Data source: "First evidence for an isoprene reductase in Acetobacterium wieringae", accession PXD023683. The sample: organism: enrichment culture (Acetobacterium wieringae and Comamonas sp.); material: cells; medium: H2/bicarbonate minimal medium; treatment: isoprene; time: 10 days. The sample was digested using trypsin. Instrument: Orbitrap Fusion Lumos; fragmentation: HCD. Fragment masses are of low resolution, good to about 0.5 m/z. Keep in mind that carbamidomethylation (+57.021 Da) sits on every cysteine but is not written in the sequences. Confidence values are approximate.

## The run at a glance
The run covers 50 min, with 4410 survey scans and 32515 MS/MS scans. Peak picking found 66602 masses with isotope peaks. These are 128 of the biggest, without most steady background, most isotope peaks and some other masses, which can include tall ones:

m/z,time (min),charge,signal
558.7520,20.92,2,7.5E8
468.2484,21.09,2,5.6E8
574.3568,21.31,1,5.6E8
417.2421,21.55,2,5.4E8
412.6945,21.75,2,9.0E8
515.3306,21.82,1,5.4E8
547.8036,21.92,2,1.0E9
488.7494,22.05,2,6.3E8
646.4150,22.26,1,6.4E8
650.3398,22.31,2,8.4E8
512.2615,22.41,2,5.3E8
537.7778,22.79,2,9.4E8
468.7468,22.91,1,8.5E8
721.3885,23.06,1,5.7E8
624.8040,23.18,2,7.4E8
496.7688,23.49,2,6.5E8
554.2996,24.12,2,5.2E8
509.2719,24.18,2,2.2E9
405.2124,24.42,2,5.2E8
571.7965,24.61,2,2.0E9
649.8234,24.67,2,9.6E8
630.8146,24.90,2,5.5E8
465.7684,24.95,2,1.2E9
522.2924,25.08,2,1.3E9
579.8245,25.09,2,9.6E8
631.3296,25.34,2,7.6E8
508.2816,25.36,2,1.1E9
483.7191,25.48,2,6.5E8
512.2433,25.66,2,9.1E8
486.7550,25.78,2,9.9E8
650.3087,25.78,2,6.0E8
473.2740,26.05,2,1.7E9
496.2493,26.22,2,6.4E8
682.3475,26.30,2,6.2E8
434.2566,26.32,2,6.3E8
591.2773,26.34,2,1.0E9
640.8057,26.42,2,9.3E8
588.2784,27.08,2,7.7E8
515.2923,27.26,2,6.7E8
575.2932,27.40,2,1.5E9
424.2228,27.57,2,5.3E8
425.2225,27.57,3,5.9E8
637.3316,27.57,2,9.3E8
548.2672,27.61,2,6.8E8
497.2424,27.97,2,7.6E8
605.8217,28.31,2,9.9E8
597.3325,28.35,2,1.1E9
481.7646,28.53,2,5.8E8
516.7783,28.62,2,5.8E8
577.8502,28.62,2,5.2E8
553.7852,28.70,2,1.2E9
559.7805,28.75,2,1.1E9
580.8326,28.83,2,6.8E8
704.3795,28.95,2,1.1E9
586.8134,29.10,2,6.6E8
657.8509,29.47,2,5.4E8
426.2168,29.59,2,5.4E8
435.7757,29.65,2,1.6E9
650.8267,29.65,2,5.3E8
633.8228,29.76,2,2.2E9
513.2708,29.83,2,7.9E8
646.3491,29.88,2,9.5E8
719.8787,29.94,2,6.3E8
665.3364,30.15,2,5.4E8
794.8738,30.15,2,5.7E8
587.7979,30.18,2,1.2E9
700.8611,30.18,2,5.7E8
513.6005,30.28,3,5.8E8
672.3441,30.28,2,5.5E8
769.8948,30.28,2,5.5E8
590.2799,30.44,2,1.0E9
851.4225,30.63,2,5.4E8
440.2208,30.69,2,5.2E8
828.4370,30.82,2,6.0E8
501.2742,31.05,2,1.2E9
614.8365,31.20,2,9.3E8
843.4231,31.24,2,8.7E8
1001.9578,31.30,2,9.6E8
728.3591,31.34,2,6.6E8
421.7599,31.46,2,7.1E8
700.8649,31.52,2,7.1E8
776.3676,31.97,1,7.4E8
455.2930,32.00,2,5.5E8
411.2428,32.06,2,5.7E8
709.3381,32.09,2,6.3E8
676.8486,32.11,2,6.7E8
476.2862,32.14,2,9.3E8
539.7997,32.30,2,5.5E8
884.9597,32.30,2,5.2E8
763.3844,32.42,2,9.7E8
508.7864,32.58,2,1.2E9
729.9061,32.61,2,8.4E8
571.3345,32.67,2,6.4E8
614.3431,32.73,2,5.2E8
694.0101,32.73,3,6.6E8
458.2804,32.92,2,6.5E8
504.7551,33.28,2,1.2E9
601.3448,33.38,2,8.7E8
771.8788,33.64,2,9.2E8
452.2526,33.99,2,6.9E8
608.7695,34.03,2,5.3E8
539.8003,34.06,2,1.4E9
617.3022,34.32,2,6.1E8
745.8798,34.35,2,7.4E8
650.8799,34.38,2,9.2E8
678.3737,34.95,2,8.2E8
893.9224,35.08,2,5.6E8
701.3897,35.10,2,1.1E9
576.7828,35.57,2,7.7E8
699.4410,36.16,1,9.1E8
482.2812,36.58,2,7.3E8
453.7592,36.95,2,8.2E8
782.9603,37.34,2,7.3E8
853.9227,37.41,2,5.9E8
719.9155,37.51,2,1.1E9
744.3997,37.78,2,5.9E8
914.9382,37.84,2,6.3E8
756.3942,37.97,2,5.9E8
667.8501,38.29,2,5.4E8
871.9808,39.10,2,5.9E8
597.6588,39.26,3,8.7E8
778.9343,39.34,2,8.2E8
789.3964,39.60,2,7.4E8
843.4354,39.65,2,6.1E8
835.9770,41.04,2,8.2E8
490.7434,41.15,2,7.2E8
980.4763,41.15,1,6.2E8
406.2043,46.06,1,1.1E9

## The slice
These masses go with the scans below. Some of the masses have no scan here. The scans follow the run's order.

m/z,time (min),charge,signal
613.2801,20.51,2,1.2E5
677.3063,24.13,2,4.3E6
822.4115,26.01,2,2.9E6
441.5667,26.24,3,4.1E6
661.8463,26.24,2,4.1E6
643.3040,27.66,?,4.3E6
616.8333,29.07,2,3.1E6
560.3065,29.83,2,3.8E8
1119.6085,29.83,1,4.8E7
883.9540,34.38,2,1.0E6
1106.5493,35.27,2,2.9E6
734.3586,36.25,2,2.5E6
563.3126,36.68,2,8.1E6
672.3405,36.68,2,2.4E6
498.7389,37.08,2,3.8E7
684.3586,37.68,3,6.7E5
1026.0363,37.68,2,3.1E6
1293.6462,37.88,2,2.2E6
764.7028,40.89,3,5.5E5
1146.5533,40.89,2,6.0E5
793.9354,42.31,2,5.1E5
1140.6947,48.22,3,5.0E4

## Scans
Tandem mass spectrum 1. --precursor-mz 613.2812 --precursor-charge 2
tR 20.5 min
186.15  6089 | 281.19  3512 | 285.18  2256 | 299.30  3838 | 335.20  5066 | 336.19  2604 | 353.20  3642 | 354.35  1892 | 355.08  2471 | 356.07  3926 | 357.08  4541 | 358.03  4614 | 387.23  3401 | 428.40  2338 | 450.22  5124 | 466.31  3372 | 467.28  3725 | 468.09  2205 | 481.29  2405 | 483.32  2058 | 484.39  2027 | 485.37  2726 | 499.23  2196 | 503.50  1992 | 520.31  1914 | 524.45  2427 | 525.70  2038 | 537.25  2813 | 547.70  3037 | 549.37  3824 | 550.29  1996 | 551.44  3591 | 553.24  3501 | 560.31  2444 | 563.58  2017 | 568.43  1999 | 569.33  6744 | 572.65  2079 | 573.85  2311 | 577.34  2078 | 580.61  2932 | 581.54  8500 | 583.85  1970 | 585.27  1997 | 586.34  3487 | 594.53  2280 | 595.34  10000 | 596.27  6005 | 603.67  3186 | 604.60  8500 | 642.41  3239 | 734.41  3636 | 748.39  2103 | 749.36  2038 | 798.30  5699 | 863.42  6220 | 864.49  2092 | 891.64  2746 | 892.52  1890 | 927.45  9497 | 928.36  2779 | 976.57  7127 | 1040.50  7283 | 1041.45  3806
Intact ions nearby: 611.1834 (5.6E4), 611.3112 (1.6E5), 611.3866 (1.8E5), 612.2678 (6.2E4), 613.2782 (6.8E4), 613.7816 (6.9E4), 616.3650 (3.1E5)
Top candidate: GKIENM[Oxidation]SN[Deamidated]GMK
Estimated confidence: probable, 95%
Peak identities: 186.15 -> b2, 281.19 -> b3-H2O, 299.30 -> b3, 335.20 -> y3, 428.40 -> b4, 450.22 -> y4, 537.25 -> y5, 604.60 -> prec-H2O 2+, 748.39 -> a7, 798.30 -> y7, 927.45 -> y8, 928.36 -> y8 isotope, 1040.50 -> y9, 1041.45 -> y9 isotope

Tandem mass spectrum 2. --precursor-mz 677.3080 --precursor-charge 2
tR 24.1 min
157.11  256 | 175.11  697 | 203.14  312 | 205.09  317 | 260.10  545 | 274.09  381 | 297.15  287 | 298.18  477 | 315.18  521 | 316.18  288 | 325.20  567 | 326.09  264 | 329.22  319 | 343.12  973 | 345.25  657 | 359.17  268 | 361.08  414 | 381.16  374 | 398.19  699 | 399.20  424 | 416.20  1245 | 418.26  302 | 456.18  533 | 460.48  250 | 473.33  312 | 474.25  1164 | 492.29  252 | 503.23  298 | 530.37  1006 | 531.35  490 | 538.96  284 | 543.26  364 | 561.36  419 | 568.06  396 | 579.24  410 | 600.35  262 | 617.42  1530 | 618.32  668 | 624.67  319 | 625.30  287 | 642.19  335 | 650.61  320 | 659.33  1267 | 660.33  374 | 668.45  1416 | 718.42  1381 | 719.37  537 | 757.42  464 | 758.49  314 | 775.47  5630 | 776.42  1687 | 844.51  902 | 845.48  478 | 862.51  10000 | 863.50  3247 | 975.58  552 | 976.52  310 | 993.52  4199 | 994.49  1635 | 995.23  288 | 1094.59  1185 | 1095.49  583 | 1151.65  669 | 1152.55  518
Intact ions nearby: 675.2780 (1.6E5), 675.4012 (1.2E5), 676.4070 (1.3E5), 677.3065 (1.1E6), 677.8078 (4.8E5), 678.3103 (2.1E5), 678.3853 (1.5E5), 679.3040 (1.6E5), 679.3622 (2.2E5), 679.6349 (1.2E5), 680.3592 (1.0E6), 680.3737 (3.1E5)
Top candidate: SN[Deamidated]GTMSGTSGQGLR
Estimated confidence: secure, 98%
Peak identities: 157.11 -> y1-H2O, 203.14 -> b2, 260.10 -> b3, 343.12 -> b4-H2O, 345.25 -> y3, 473.33 -> y4, 474.25 -> b5-H2O, 492.29 -> b5, 530.37 -> y5, 561.36 -> b6-H2O, 579.24 -> b6, 600.35 -> y6-NH3, 617.42 -> y6, 668.45 -> prec-H2O 2+, 718.42 -> y7, 757.42 -> y8-H2O, 775.47 -> y8, 776.42 -> y8 isotope, 844.51 -> y9-H2O, 862.51 -> y9, 863.50 -> y9 isotope, 975.58 -> y10-H2O, 993.52 -> y10, 994.49 -> y10 isotope, 1094.59 -> y11, 1095.49 -> y11 isotope, 1151.65 -> y12, 1152.55 -> y12 isotope

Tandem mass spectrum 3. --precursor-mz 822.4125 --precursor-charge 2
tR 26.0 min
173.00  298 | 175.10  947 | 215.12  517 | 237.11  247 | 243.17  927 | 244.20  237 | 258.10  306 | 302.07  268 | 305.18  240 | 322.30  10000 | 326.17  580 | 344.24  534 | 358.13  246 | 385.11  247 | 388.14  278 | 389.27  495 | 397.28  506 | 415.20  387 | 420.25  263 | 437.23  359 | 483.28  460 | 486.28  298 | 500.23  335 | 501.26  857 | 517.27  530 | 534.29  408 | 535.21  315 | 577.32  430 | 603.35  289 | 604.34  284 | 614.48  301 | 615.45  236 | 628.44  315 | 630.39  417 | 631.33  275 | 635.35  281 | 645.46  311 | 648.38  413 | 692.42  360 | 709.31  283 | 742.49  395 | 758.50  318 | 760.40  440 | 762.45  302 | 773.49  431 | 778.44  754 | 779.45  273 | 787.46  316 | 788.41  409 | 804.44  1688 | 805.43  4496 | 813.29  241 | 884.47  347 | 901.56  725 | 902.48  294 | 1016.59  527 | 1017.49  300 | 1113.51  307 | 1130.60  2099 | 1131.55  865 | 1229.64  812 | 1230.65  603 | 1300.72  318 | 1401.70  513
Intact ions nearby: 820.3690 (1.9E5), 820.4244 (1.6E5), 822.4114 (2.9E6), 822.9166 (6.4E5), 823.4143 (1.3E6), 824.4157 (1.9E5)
Top candidate: LETAVNDQQQQLEK
Estimated confidence: secure, 99%
Peak identities: 215.12 -> a2, 243.17 -> b2, 258.10 -> y2-H2O, 326.17 -> b3-H2O, 344.24 -> b3, 389.27 -> y3, 397.28 -> b4-H2O, 415.20 -> b4, 486.28 -> a5, 517.27 -> y4, 645.46 -> y5, 773.49 -> y6, 884.47 -> y7-NH3, 901.56 -> y7, 902.48 -> y7 isotope, 1016.59 -> y8, 1017.49 -> y8 isotope, 1113.51 -> y9-NH3, 1130.60 -> y9, 1131.55 -> y9 isotope, 1229.64 -> y10, 1230.65 -> y10 isotope, 1300.72 -> y11, 1401.70 -> y12

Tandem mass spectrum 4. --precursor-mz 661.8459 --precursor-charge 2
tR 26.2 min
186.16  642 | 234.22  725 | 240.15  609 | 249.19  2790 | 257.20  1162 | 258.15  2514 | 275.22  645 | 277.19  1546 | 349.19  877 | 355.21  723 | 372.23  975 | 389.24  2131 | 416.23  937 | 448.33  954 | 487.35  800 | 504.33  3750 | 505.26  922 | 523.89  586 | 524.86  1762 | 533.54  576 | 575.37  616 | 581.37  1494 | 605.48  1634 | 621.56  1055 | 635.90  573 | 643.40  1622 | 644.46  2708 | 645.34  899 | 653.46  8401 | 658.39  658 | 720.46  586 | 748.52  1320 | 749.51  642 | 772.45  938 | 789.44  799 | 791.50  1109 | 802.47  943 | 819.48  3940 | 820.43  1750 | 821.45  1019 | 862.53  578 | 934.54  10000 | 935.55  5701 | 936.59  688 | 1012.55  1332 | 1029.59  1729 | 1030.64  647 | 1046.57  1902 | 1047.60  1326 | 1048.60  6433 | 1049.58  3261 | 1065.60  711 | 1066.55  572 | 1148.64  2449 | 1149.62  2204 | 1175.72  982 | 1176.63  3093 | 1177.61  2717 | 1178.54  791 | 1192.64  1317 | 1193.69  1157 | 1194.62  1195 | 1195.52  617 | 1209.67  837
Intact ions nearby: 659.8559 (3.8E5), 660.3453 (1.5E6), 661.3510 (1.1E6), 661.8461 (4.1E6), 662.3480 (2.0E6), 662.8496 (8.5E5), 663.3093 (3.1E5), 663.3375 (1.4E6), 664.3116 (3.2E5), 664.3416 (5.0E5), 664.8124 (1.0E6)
Top candidate: IYARPFADNQK
Estimated confidence: secure, 99%
Peak identities: 249.19 -> a2, 257.20 -> y2-H2O, 258.15 -> y2-NH3, 275.22 -> y2, 277.19 -> b2, 372.23 -> y3-NH3, 389.24 -> y3, 487.35 -> b4-NH3, 504.33 -> y4 or b4, 523.89 -> y9 2+, 524.86 -> b9 2+, 575.37 -> y5, 605.48 -> y10 2+, 720.46 -> a6, 748.52 -> b6, 749.51 -> b6 isotope, 791.50 -> a7, 802.47 -> b7-NH3, 819.48 -> y7, 820.43 -> y7 isotope, 934.54 -> b8, 935.55 -> b8 isotope, 1029.59 -> y9-NH3, 1046.57 -> y9, 1047.60 -> y9 isotope, 1048.60 -> b9, 1049.58 -> b9 isotope, 1148.64 -> a10, 1176.63 -> b10, 1177.61 -> b10 isotope, 1192.64 -> y10-NH3, 1193.69 -> y10-NH3 isotope, 1209.67 -> y10

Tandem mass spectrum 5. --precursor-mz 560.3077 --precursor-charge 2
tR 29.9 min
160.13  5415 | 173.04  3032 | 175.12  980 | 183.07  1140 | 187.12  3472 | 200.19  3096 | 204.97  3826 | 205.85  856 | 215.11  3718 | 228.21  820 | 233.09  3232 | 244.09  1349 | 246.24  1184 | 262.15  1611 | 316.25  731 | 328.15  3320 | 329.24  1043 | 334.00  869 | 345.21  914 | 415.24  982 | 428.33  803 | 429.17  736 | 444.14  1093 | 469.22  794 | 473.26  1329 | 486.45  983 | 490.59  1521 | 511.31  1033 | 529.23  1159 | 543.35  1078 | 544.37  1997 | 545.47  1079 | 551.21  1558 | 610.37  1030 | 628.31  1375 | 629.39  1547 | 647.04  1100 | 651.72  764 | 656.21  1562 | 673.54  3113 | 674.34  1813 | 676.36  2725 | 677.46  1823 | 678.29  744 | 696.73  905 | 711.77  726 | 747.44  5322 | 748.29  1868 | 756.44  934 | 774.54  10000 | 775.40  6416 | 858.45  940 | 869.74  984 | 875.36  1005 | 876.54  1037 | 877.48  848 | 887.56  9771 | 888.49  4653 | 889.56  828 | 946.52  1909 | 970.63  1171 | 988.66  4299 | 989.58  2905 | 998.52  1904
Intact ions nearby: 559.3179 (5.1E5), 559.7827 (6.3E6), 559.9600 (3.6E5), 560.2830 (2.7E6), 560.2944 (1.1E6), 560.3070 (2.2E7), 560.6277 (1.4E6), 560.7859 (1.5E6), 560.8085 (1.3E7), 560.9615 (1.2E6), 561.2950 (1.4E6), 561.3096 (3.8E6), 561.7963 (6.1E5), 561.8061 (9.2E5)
Top candidate: MTLTEAQVVK
Estimated confidence: secure, 99%
Peak identities: 215.11 -> b2-H2O, 228.21 -> y2-H2O, 233.09 -> b2, 246.24 -> y2, 345.21 -> y3, 473.26 -> y4, 544.37 -> y5, 551.21 -> prec-H2O 2+, 629.39 -> b6-H2O, 673.54 -> y6, 756.44 -> y7-H2O, 774.54 -> y7, 887.56 -> y8, 888.49 -> y8 isotope, 970.63 -> y9-H2O, 988.66 -> y9, 989.58 -> y9 isotope

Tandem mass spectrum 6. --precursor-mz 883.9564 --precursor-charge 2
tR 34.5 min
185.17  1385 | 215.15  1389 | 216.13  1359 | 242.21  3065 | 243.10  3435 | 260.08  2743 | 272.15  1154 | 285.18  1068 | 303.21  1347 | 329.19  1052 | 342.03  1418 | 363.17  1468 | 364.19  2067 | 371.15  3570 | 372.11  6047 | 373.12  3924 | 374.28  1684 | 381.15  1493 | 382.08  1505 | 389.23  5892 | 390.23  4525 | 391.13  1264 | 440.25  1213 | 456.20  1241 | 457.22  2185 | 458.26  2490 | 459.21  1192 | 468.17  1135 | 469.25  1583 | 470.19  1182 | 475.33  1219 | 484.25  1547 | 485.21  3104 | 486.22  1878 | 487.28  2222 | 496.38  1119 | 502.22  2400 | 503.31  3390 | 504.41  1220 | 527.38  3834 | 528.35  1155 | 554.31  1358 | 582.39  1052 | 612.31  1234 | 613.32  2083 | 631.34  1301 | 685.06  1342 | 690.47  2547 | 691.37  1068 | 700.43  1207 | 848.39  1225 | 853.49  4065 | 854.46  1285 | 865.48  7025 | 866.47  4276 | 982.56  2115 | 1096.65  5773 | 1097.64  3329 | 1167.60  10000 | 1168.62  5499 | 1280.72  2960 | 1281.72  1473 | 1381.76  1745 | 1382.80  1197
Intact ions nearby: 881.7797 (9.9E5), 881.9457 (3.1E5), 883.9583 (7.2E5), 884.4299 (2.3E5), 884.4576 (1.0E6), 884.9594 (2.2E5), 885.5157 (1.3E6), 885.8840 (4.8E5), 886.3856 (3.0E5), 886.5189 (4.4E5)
Top candidate: LASNTIANEYYPALAR
Estimated confidence: secure, 99%
Peak identities: 185.17 -> b2, 272.15 -> b3, 469.25 -> b5-H2O, 487.28 -> b5, 527.38 -> y5, 528.35 -> y5 isotope, 582.39 -> b6-H2O, 690.47 -> y6, 691.37 -> y6 isotope, 853.49 -> y7, 854.46 -> y7 isotope, 982.56 -> y8, 1096.65 -> y9, 1097.64 -> y9 isotope, 1167.60 -> y10, 1168.62 -> y10 isotope, 1280.72 -> y11, 1281.72 -> y11 isotope, 1381.76 -> y12, 1382.80 -> y12 isotope

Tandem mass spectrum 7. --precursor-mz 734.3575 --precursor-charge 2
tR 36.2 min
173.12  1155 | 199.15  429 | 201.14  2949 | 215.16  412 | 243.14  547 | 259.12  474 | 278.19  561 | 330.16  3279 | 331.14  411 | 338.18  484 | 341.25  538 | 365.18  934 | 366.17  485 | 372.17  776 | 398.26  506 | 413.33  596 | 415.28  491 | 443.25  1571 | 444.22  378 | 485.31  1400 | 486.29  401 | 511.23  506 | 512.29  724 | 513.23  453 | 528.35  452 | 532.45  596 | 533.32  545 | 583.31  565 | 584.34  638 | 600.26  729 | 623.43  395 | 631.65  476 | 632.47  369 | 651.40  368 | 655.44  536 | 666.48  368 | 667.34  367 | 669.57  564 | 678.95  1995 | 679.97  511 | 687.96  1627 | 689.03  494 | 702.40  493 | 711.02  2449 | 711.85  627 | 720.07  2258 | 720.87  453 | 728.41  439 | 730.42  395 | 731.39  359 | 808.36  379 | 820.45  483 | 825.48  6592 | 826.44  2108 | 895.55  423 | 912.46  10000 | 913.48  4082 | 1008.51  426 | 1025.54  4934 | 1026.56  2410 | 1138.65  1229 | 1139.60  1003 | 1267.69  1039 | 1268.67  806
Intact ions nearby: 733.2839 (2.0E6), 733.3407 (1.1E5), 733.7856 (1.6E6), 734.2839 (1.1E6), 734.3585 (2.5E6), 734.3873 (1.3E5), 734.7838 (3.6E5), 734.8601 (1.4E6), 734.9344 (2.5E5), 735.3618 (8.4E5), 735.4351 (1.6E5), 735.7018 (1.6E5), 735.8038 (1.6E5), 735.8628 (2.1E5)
Top candidate: AEELLSPQDFYR
Estimated confidence: secure, 99%
Peak identities: 173.12 -> a2, 201.14 -> b2, 330.16 -> b3, 338.18 -> y2, 413.33 -> y6 2+, 415.28 -> a4, 443.25 -> b4, 444.22 -> b4 isotope, 485.31 -> y3, 486.29 -> y3 isotope, 528.35 -> a5, 583.31 -> y4-NH3, 600.26 -> y4, 728.41 -> y5, 808.36 -> y6-NH3, 825.48 -> y6, 826.44 -> y6 isotope, 912.46 -> y7, 913.48 -> y7 isotope, 1008.51 -> y8-NH3, 1025.54 -> y8, 1026.56 -> y8 isotope, 1138.65 -> y9, 1139.60 -> y9 isotope, 1267.69 -> y10, 1268.67 -> y10 isotope

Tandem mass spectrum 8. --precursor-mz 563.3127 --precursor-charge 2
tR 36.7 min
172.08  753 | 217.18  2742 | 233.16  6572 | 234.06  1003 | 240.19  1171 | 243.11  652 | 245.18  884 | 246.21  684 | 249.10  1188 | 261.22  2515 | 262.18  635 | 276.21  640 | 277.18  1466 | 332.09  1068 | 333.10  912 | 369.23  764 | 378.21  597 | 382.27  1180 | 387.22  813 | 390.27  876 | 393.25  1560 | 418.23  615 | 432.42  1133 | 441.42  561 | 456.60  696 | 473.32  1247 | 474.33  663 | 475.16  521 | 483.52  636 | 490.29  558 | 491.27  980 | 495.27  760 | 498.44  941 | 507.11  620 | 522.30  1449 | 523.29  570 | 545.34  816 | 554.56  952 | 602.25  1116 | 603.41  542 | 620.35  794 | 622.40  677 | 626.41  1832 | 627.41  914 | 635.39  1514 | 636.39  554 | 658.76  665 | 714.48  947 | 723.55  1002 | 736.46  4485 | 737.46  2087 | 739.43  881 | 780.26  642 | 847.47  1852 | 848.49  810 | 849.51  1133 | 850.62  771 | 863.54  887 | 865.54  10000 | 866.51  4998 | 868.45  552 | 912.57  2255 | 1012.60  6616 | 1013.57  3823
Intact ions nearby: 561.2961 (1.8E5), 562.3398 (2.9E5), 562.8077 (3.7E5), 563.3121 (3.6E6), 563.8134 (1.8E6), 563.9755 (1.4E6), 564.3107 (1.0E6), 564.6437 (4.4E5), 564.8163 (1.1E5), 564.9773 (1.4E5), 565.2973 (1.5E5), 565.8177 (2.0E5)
Top candidate: IFETIEFVK
Estimated confidence: secure, 99%
Peak identities: 233.16 -> a2, 243.11 -> b2-H2O, 246.21 -> y2, 261.22 -> b2, 390.27 -> b3, 393.25 -> y3, 473.32 -> b4-H2O, 491.27 -> b4, 522.30 -> y4, 523.29 -> y4 isotope, 554.56 -> prec-H2O 2+, 635.39 -> y5, 636.39 -> y5 isotope, 736.46 -> y6, 737.46 -> y6 isotope, 847.47 -> y7-H2O, 865.54 -> y7, 866.51 -> y7 isotope, 1012.60 -> y8, 1013.57 -> y8 isotope

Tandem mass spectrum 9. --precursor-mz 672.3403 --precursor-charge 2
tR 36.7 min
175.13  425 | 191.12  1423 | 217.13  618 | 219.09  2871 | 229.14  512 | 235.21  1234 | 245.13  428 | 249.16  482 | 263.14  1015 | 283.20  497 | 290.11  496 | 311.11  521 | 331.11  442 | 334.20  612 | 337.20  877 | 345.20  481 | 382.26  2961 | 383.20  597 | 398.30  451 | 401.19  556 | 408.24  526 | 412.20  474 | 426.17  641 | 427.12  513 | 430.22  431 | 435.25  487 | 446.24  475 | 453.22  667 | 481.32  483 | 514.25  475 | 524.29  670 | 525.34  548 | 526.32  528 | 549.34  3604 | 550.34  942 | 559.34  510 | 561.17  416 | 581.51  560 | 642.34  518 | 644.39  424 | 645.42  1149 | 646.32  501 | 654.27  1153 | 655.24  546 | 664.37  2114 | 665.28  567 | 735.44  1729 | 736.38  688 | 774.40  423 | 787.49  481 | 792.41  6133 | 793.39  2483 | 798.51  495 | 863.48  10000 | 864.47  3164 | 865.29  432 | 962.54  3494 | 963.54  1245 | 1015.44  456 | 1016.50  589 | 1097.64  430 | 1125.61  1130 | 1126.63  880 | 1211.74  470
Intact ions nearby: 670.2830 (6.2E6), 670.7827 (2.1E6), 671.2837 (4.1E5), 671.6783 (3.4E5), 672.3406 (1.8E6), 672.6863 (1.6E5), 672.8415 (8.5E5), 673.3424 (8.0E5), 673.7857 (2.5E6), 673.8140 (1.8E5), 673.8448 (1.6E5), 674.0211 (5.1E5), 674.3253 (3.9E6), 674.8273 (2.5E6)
Top candidate: AFYVAGAN[Deamidated]GGLFR
Estimated confidence: secure, 98%
Peak identities: 175.13 -> y1, 191.12 -> a2, 219.09 -> b2, 382.26 -> b3, 383.20 -> b3 isotope, 435.25 -> y3, 453.22 -> a4, 481.32 -> b4, 524.29 -> a5, 549.34 -> y5, 550.34 -> y5 isotope, 664.37 -> y6, 665.28 -> y6 isotope, 735.44 -> y7, 736.38 -> y7 isotope, 774.40 -> y8-H2O, 792.41 -> y8, 793.39 -> y8 isotope, 863.48 -> y9, 864.47 -> y9 isotope, 962.54 -> y10, 963.54 -> y10 isotope, 1125.61 -> y11, 1126.63 -> y11 isotope

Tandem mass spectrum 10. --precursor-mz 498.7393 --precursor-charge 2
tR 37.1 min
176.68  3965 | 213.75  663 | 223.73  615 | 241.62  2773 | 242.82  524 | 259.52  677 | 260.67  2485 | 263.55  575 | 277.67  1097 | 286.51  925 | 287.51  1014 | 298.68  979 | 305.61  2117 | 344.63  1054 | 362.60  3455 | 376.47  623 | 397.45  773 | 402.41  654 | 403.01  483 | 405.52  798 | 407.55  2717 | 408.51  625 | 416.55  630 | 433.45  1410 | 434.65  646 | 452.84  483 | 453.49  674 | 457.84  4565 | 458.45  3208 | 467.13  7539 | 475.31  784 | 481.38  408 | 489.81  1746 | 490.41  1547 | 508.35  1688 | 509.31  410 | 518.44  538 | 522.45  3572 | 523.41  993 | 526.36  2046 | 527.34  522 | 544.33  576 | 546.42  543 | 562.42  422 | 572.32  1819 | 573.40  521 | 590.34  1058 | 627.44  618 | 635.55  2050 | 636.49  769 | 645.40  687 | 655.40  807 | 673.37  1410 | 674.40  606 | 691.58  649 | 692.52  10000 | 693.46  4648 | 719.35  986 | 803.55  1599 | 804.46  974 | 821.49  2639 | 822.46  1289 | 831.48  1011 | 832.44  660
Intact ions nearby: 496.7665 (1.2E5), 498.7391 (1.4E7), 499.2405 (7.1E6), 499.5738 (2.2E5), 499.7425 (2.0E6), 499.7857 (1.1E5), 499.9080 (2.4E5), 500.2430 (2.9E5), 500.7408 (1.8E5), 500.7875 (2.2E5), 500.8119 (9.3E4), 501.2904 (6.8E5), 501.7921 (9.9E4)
Top candidate: no reliable match

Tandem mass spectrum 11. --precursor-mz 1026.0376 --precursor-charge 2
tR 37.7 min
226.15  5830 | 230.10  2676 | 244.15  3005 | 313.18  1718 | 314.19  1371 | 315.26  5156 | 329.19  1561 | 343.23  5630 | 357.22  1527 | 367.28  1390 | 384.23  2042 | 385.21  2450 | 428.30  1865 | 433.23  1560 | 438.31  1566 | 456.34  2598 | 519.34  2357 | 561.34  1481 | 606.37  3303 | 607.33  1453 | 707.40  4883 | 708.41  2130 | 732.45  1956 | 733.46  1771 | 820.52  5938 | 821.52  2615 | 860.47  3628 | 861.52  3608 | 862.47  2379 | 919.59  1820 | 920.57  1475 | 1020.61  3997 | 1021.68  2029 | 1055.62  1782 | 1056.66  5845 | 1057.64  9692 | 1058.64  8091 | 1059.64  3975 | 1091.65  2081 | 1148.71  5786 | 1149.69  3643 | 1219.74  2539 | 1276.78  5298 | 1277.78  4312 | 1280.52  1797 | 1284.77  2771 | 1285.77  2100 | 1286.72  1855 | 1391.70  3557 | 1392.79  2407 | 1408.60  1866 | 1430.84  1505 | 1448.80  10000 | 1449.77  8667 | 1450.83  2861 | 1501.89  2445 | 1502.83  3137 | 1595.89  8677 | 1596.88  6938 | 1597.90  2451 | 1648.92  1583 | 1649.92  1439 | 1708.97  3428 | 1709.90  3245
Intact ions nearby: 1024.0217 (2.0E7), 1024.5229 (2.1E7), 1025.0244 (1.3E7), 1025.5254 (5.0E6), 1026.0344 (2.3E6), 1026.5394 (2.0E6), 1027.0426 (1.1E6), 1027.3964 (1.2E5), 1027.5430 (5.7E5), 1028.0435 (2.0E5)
Top candidate: ATAVLFGDGAGATVLTSGDSLK
Estimated confidence: secure, 99%
Peak identities: 226.15 -> b3-H2O, 244.15 -> b3, 315.26 -> a4, 329.19 -> y3-H2O, 343.23 -> b4, 428.30 -> a5, 438.31 -> b5-H2O, 456.34 -> b5, 519.34 -> y5, 606.37 -> y6, 607.33 -> y6 isotope, 707.40 -> y7, 708.41 -> y7 isotope, 820.52 -> y8, 821.52 -> y8 isotope, 919.59 -> y9, 1020.61 -> y10, 1021.68 -> y10 isotope, 1091.65 -> y11, 1148.71 -> y12, 1149.69 -> y12 isotope, 1219.74 -> y13, 1276.78 -> y14, 1277.78 -> y14 isotope, 1391.70 -> y15, 1392.79 -> y15 isotope, 1430.84 -> y16-H2O, 1448.80 -> y16, 1449.77 -> y16 isotope, 1595.89 -> y17, 1596.88 -> y17 isotope, 1708.97 -> y18, 1709.90 -> y18 isotope

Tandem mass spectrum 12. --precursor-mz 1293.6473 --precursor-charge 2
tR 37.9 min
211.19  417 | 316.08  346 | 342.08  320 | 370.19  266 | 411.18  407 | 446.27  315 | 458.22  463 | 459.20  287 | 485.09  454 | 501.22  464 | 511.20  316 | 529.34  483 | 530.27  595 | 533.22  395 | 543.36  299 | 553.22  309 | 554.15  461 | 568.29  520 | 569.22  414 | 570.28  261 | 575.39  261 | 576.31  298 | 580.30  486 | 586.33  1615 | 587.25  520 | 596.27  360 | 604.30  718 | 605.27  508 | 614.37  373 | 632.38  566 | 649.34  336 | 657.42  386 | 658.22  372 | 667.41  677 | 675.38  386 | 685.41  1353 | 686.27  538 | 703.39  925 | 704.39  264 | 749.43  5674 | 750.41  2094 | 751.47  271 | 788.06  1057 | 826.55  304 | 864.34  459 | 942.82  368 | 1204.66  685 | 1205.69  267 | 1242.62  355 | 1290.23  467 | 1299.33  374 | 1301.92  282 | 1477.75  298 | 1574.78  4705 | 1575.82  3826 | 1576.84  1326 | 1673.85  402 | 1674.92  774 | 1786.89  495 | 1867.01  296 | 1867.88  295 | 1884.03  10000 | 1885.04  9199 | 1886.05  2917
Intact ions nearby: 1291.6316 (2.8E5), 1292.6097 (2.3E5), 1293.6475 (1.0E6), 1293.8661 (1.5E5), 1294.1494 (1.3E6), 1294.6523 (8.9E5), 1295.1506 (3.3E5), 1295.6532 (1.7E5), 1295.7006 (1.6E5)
Top candidate: TTMAAAGVPIVPGTDIINDPNEAYR
Estimated confidence: probable, 90%
Peak identities: 316.08 -> b3-H2O, 458.22 -> b5-H2O, 529.34 -> b6-H2O, 530.27 -> b6-NH3, 576.31 -> a7, 586.33 -> b7-H2O, 604.30 -> b7, 675.38 -> a8, 685.41 -> b8-H2O, 686.27 -> b8-H2O isotope, 703.39 -> b8, 704.39 -> b8 isotope, 749.43 -> y6, 750.41 -> y6 isotope, 788.06 -> y14 2+, 864.34 -> y7, 1204.66 -> y10, 1205.69 -> y10 isotope, 1574.78 -> y14, 1575.82 -> y14 isotope, 1673.85 -> y15, 1786.89 -> y16, 1867.01 -> y17-NH3, 1867.88 -> y17-NH3 isotope, 1884.03 -> y17, 1885.04 -> y17 isotope

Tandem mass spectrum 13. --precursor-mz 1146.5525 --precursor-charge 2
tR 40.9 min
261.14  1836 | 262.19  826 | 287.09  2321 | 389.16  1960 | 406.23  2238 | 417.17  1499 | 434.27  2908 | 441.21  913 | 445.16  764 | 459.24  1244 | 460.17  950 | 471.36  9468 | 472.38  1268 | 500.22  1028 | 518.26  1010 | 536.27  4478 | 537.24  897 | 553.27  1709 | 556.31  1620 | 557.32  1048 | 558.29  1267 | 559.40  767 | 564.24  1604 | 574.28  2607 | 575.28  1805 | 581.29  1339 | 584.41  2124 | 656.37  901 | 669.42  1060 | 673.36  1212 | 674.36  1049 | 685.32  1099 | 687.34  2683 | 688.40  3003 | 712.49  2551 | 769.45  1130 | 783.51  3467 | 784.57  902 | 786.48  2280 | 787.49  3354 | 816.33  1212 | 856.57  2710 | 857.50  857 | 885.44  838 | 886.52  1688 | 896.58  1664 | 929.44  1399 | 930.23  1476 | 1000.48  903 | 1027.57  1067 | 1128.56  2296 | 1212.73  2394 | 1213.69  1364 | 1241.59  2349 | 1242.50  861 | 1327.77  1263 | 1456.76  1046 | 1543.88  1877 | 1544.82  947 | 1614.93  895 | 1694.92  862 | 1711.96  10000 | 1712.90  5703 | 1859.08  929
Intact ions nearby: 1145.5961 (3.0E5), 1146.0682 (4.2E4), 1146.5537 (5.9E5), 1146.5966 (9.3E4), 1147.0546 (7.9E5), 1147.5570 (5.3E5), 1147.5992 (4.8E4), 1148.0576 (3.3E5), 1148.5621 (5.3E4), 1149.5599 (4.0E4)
Top candidate: N[Deamidated]GNFFPASEDGQMIAGALPINK
Estimated confidence: favoured, 65%
Close rivals: NGN[Deamidated]FFPASEDGQMIAGALPINK, outside chance, 30%
Too few site-determining ions to place the modification firmly.
Peak identities for the leading candidate: 261.14 -> y2, 287.09 -> b3, 406.23 -> a4, 417.17 -> b4-NH3, 434.27 -> b4, 471.36 -> y4, 472.38 -> y4 isotope, 553.27 -> a5, 564.24 -> b5-NH3, 581.29 -> b5, 584.41 -> y5, 712.49 -> y7, 783.51 -> y8, 784.57 -> y8 isotope, 856.57 -> y17 2+, 896.58 -> y9, 930.23 -> y18 2+, 1027.57 -> y10, 1212.73 -> y12, 1213.69 -> y12 isotope, 1327.77 -> y13, 1456.76 -> y14, 1543.88 -> y15, 1544.82 -> y15 isotope, 1614.93 -> y16, 1694.92 -> y17-NH3, 1711.96 -> y17, 1712.90 -> y17 isotope, 1859.08 -> y18

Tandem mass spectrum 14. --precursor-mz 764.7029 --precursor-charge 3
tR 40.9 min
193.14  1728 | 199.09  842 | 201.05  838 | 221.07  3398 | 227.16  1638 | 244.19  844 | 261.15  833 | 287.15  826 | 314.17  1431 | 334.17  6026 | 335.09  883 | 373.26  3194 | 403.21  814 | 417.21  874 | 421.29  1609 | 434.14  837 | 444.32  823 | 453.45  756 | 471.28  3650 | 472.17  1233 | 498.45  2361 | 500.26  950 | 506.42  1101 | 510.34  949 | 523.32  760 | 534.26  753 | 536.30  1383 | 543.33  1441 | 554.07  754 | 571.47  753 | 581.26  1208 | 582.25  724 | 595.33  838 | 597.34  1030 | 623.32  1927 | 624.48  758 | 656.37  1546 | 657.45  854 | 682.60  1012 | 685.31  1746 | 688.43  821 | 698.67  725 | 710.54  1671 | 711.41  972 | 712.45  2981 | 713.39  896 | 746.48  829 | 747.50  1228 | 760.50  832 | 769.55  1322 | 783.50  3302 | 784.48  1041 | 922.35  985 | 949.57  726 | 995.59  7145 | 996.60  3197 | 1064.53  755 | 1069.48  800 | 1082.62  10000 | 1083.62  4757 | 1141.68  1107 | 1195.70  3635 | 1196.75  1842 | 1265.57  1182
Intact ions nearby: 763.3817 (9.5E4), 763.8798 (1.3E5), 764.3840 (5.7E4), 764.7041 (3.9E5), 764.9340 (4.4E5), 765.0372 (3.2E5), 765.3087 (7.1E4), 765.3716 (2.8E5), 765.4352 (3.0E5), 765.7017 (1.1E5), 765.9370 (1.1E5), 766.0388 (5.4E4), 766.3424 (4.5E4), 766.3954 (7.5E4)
Top candidate: N[Deamidated]GNFFPASEDGQMIAGALPINK
Estimated confidence: favoured, 75%
Close rivals: NGN[Deamidated]FFPASEDGQMIAGALPINK, outside chance, 15%
Too few site-determining ions to place the modification firmly.
Peak identities for the leading candidate: 244.19 -> y2-NH3, 261.15 -> y2, 287.15 -> b3, 417.21 -> b4-NH3, 434.14 -> b4, 453.45 -> y4-H2O, 471.28 -> y4, 472.17 -> y4 isotope, 581.26 -> b5, 698.67 -> b13 2+, 712.45 -> y7, 713.39 -> y7 isotope, 746.48 -> b14-H2O 2+, 783.50 -> y8, 784.48 -> y8 isotope, 1064.53 -> b21-H2O 2+, 1265.57 -> b12

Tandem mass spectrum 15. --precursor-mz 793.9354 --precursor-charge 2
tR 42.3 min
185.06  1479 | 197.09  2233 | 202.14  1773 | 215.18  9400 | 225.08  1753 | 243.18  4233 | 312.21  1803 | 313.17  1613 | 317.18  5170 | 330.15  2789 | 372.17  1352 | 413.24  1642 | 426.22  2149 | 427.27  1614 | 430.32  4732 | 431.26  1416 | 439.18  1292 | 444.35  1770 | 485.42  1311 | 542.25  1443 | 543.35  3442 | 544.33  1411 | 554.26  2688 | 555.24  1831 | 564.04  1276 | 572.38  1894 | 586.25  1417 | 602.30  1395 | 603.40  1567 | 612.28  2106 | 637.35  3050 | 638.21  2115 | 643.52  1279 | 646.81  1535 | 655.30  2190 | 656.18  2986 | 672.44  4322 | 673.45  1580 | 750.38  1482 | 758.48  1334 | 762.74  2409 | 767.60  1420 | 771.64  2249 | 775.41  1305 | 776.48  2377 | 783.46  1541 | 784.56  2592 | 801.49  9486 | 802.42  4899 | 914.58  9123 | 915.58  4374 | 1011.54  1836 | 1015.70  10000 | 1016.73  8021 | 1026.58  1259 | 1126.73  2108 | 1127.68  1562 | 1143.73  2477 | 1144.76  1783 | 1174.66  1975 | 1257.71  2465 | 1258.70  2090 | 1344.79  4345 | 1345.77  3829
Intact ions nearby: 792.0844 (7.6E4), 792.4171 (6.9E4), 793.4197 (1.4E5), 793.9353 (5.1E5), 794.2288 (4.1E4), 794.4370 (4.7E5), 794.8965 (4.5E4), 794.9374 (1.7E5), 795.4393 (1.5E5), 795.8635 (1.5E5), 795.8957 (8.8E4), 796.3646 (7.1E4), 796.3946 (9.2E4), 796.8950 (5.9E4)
Top candidate: ELSNQTIEELLGIK
Estimated confidence: secure, 99%
Peak identities: 215.18 -> a2, 225.08 -> b2-H2O, 243.18 -> b2, 312.21 -> b3-H2O, 317.18 -> y3, 330.15 -> b3, 426.22 -> b4-H2O, 430.32 -> y4, 431.26 -> y4 isotope, 444.35 -> b4, 543.35 -> y5, 554.26 -> b5-H2O, 572.38 -> b5 or y10 2+, 655.30 -> b6-H2O, 672.44 -> y6, 783.46 -> y7-H2O, 801.49 -> y7, 802.42 -> y7 isotope, 914.58 -> y8, 915.58 -> y8 isotope, 1015.70 -> y9, 1016.73 -> y9 isotope, 1026.58 -> b9-H2O, 1143.73 -> y10, 1144.76 -> y10 isotope, 1257.71 -> y11, 1258.70 -> y11 isotope, 1344.79 -> y12, 1345.77 -> y12 isotope

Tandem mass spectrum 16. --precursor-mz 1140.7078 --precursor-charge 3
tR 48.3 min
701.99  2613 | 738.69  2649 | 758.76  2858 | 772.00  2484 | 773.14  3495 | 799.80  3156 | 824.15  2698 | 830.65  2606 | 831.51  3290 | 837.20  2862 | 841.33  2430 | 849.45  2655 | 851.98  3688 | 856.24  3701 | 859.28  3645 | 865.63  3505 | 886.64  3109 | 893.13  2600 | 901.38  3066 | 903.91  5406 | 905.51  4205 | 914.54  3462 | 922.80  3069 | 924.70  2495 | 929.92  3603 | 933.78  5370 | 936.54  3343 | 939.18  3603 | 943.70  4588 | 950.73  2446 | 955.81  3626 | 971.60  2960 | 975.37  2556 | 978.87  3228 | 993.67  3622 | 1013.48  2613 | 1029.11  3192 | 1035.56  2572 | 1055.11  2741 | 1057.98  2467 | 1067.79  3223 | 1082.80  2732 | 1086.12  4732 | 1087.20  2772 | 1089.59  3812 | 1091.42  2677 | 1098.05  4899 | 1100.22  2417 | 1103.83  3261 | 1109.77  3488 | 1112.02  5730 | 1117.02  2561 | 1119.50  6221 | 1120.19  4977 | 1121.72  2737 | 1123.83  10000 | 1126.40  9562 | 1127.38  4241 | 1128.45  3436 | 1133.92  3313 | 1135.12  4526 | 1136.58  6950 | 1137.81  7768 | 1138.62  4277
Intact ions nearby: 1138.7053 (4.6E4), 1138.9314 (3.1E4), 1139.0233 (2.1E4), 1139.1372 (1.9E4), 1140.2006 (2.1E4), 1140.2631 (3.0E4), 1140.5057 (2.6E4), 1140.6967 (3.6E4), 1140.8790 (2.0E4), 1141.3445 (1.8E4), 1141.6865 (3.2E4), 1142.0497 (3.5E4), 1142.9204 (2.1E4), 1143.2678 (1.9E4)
Top candidate: no peptide assigned

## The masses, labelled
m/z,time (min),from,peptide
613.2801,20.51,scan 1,GKIENM[Oxidation]SN[Deamidated]GMK
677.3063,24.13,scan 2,SN[Deamidated]GTMSGTSGQGLR
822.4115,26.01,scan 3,LETAVNDQQQQLEK
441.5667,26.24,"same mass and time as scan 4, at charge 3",IYARPFADNQK
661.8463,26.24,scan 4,IYARPFADNQK
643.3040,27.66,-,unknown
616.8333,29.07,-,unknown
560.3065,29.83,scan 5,MTLTEAQVVK
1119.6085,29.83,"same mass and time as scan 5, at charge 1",MTLTEAQVVK
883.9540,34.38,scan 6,LASNTIANEYYPALAR
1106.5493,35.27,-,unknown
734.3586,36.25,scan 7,AEELLSPQDFYR
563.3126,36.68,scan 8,IFETIEFVK
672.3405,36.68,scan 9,AFYVAGAN[Deamidated]GGLFR
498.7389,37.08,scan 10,unknown
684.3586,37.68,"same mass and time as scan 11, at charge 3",ATAVLFGDGAGATVLTSGDSLK
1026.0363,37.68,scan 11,ATAVLFGDGAGATVLTSGDSLK
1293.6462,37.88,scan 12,TTMAAAGVPIVPGTDIINDPNEAYR
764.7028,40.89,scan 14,N[Deamidated]GNFFPASEDGQMIAGALPINK (site uncertain)
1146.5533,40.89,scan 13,N[Deamidated]GNFFPASEDGQMIAGALPINK (site uncertain)
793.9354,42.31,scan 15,ELSNQTIEELLGIK
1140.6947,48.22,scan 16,unknown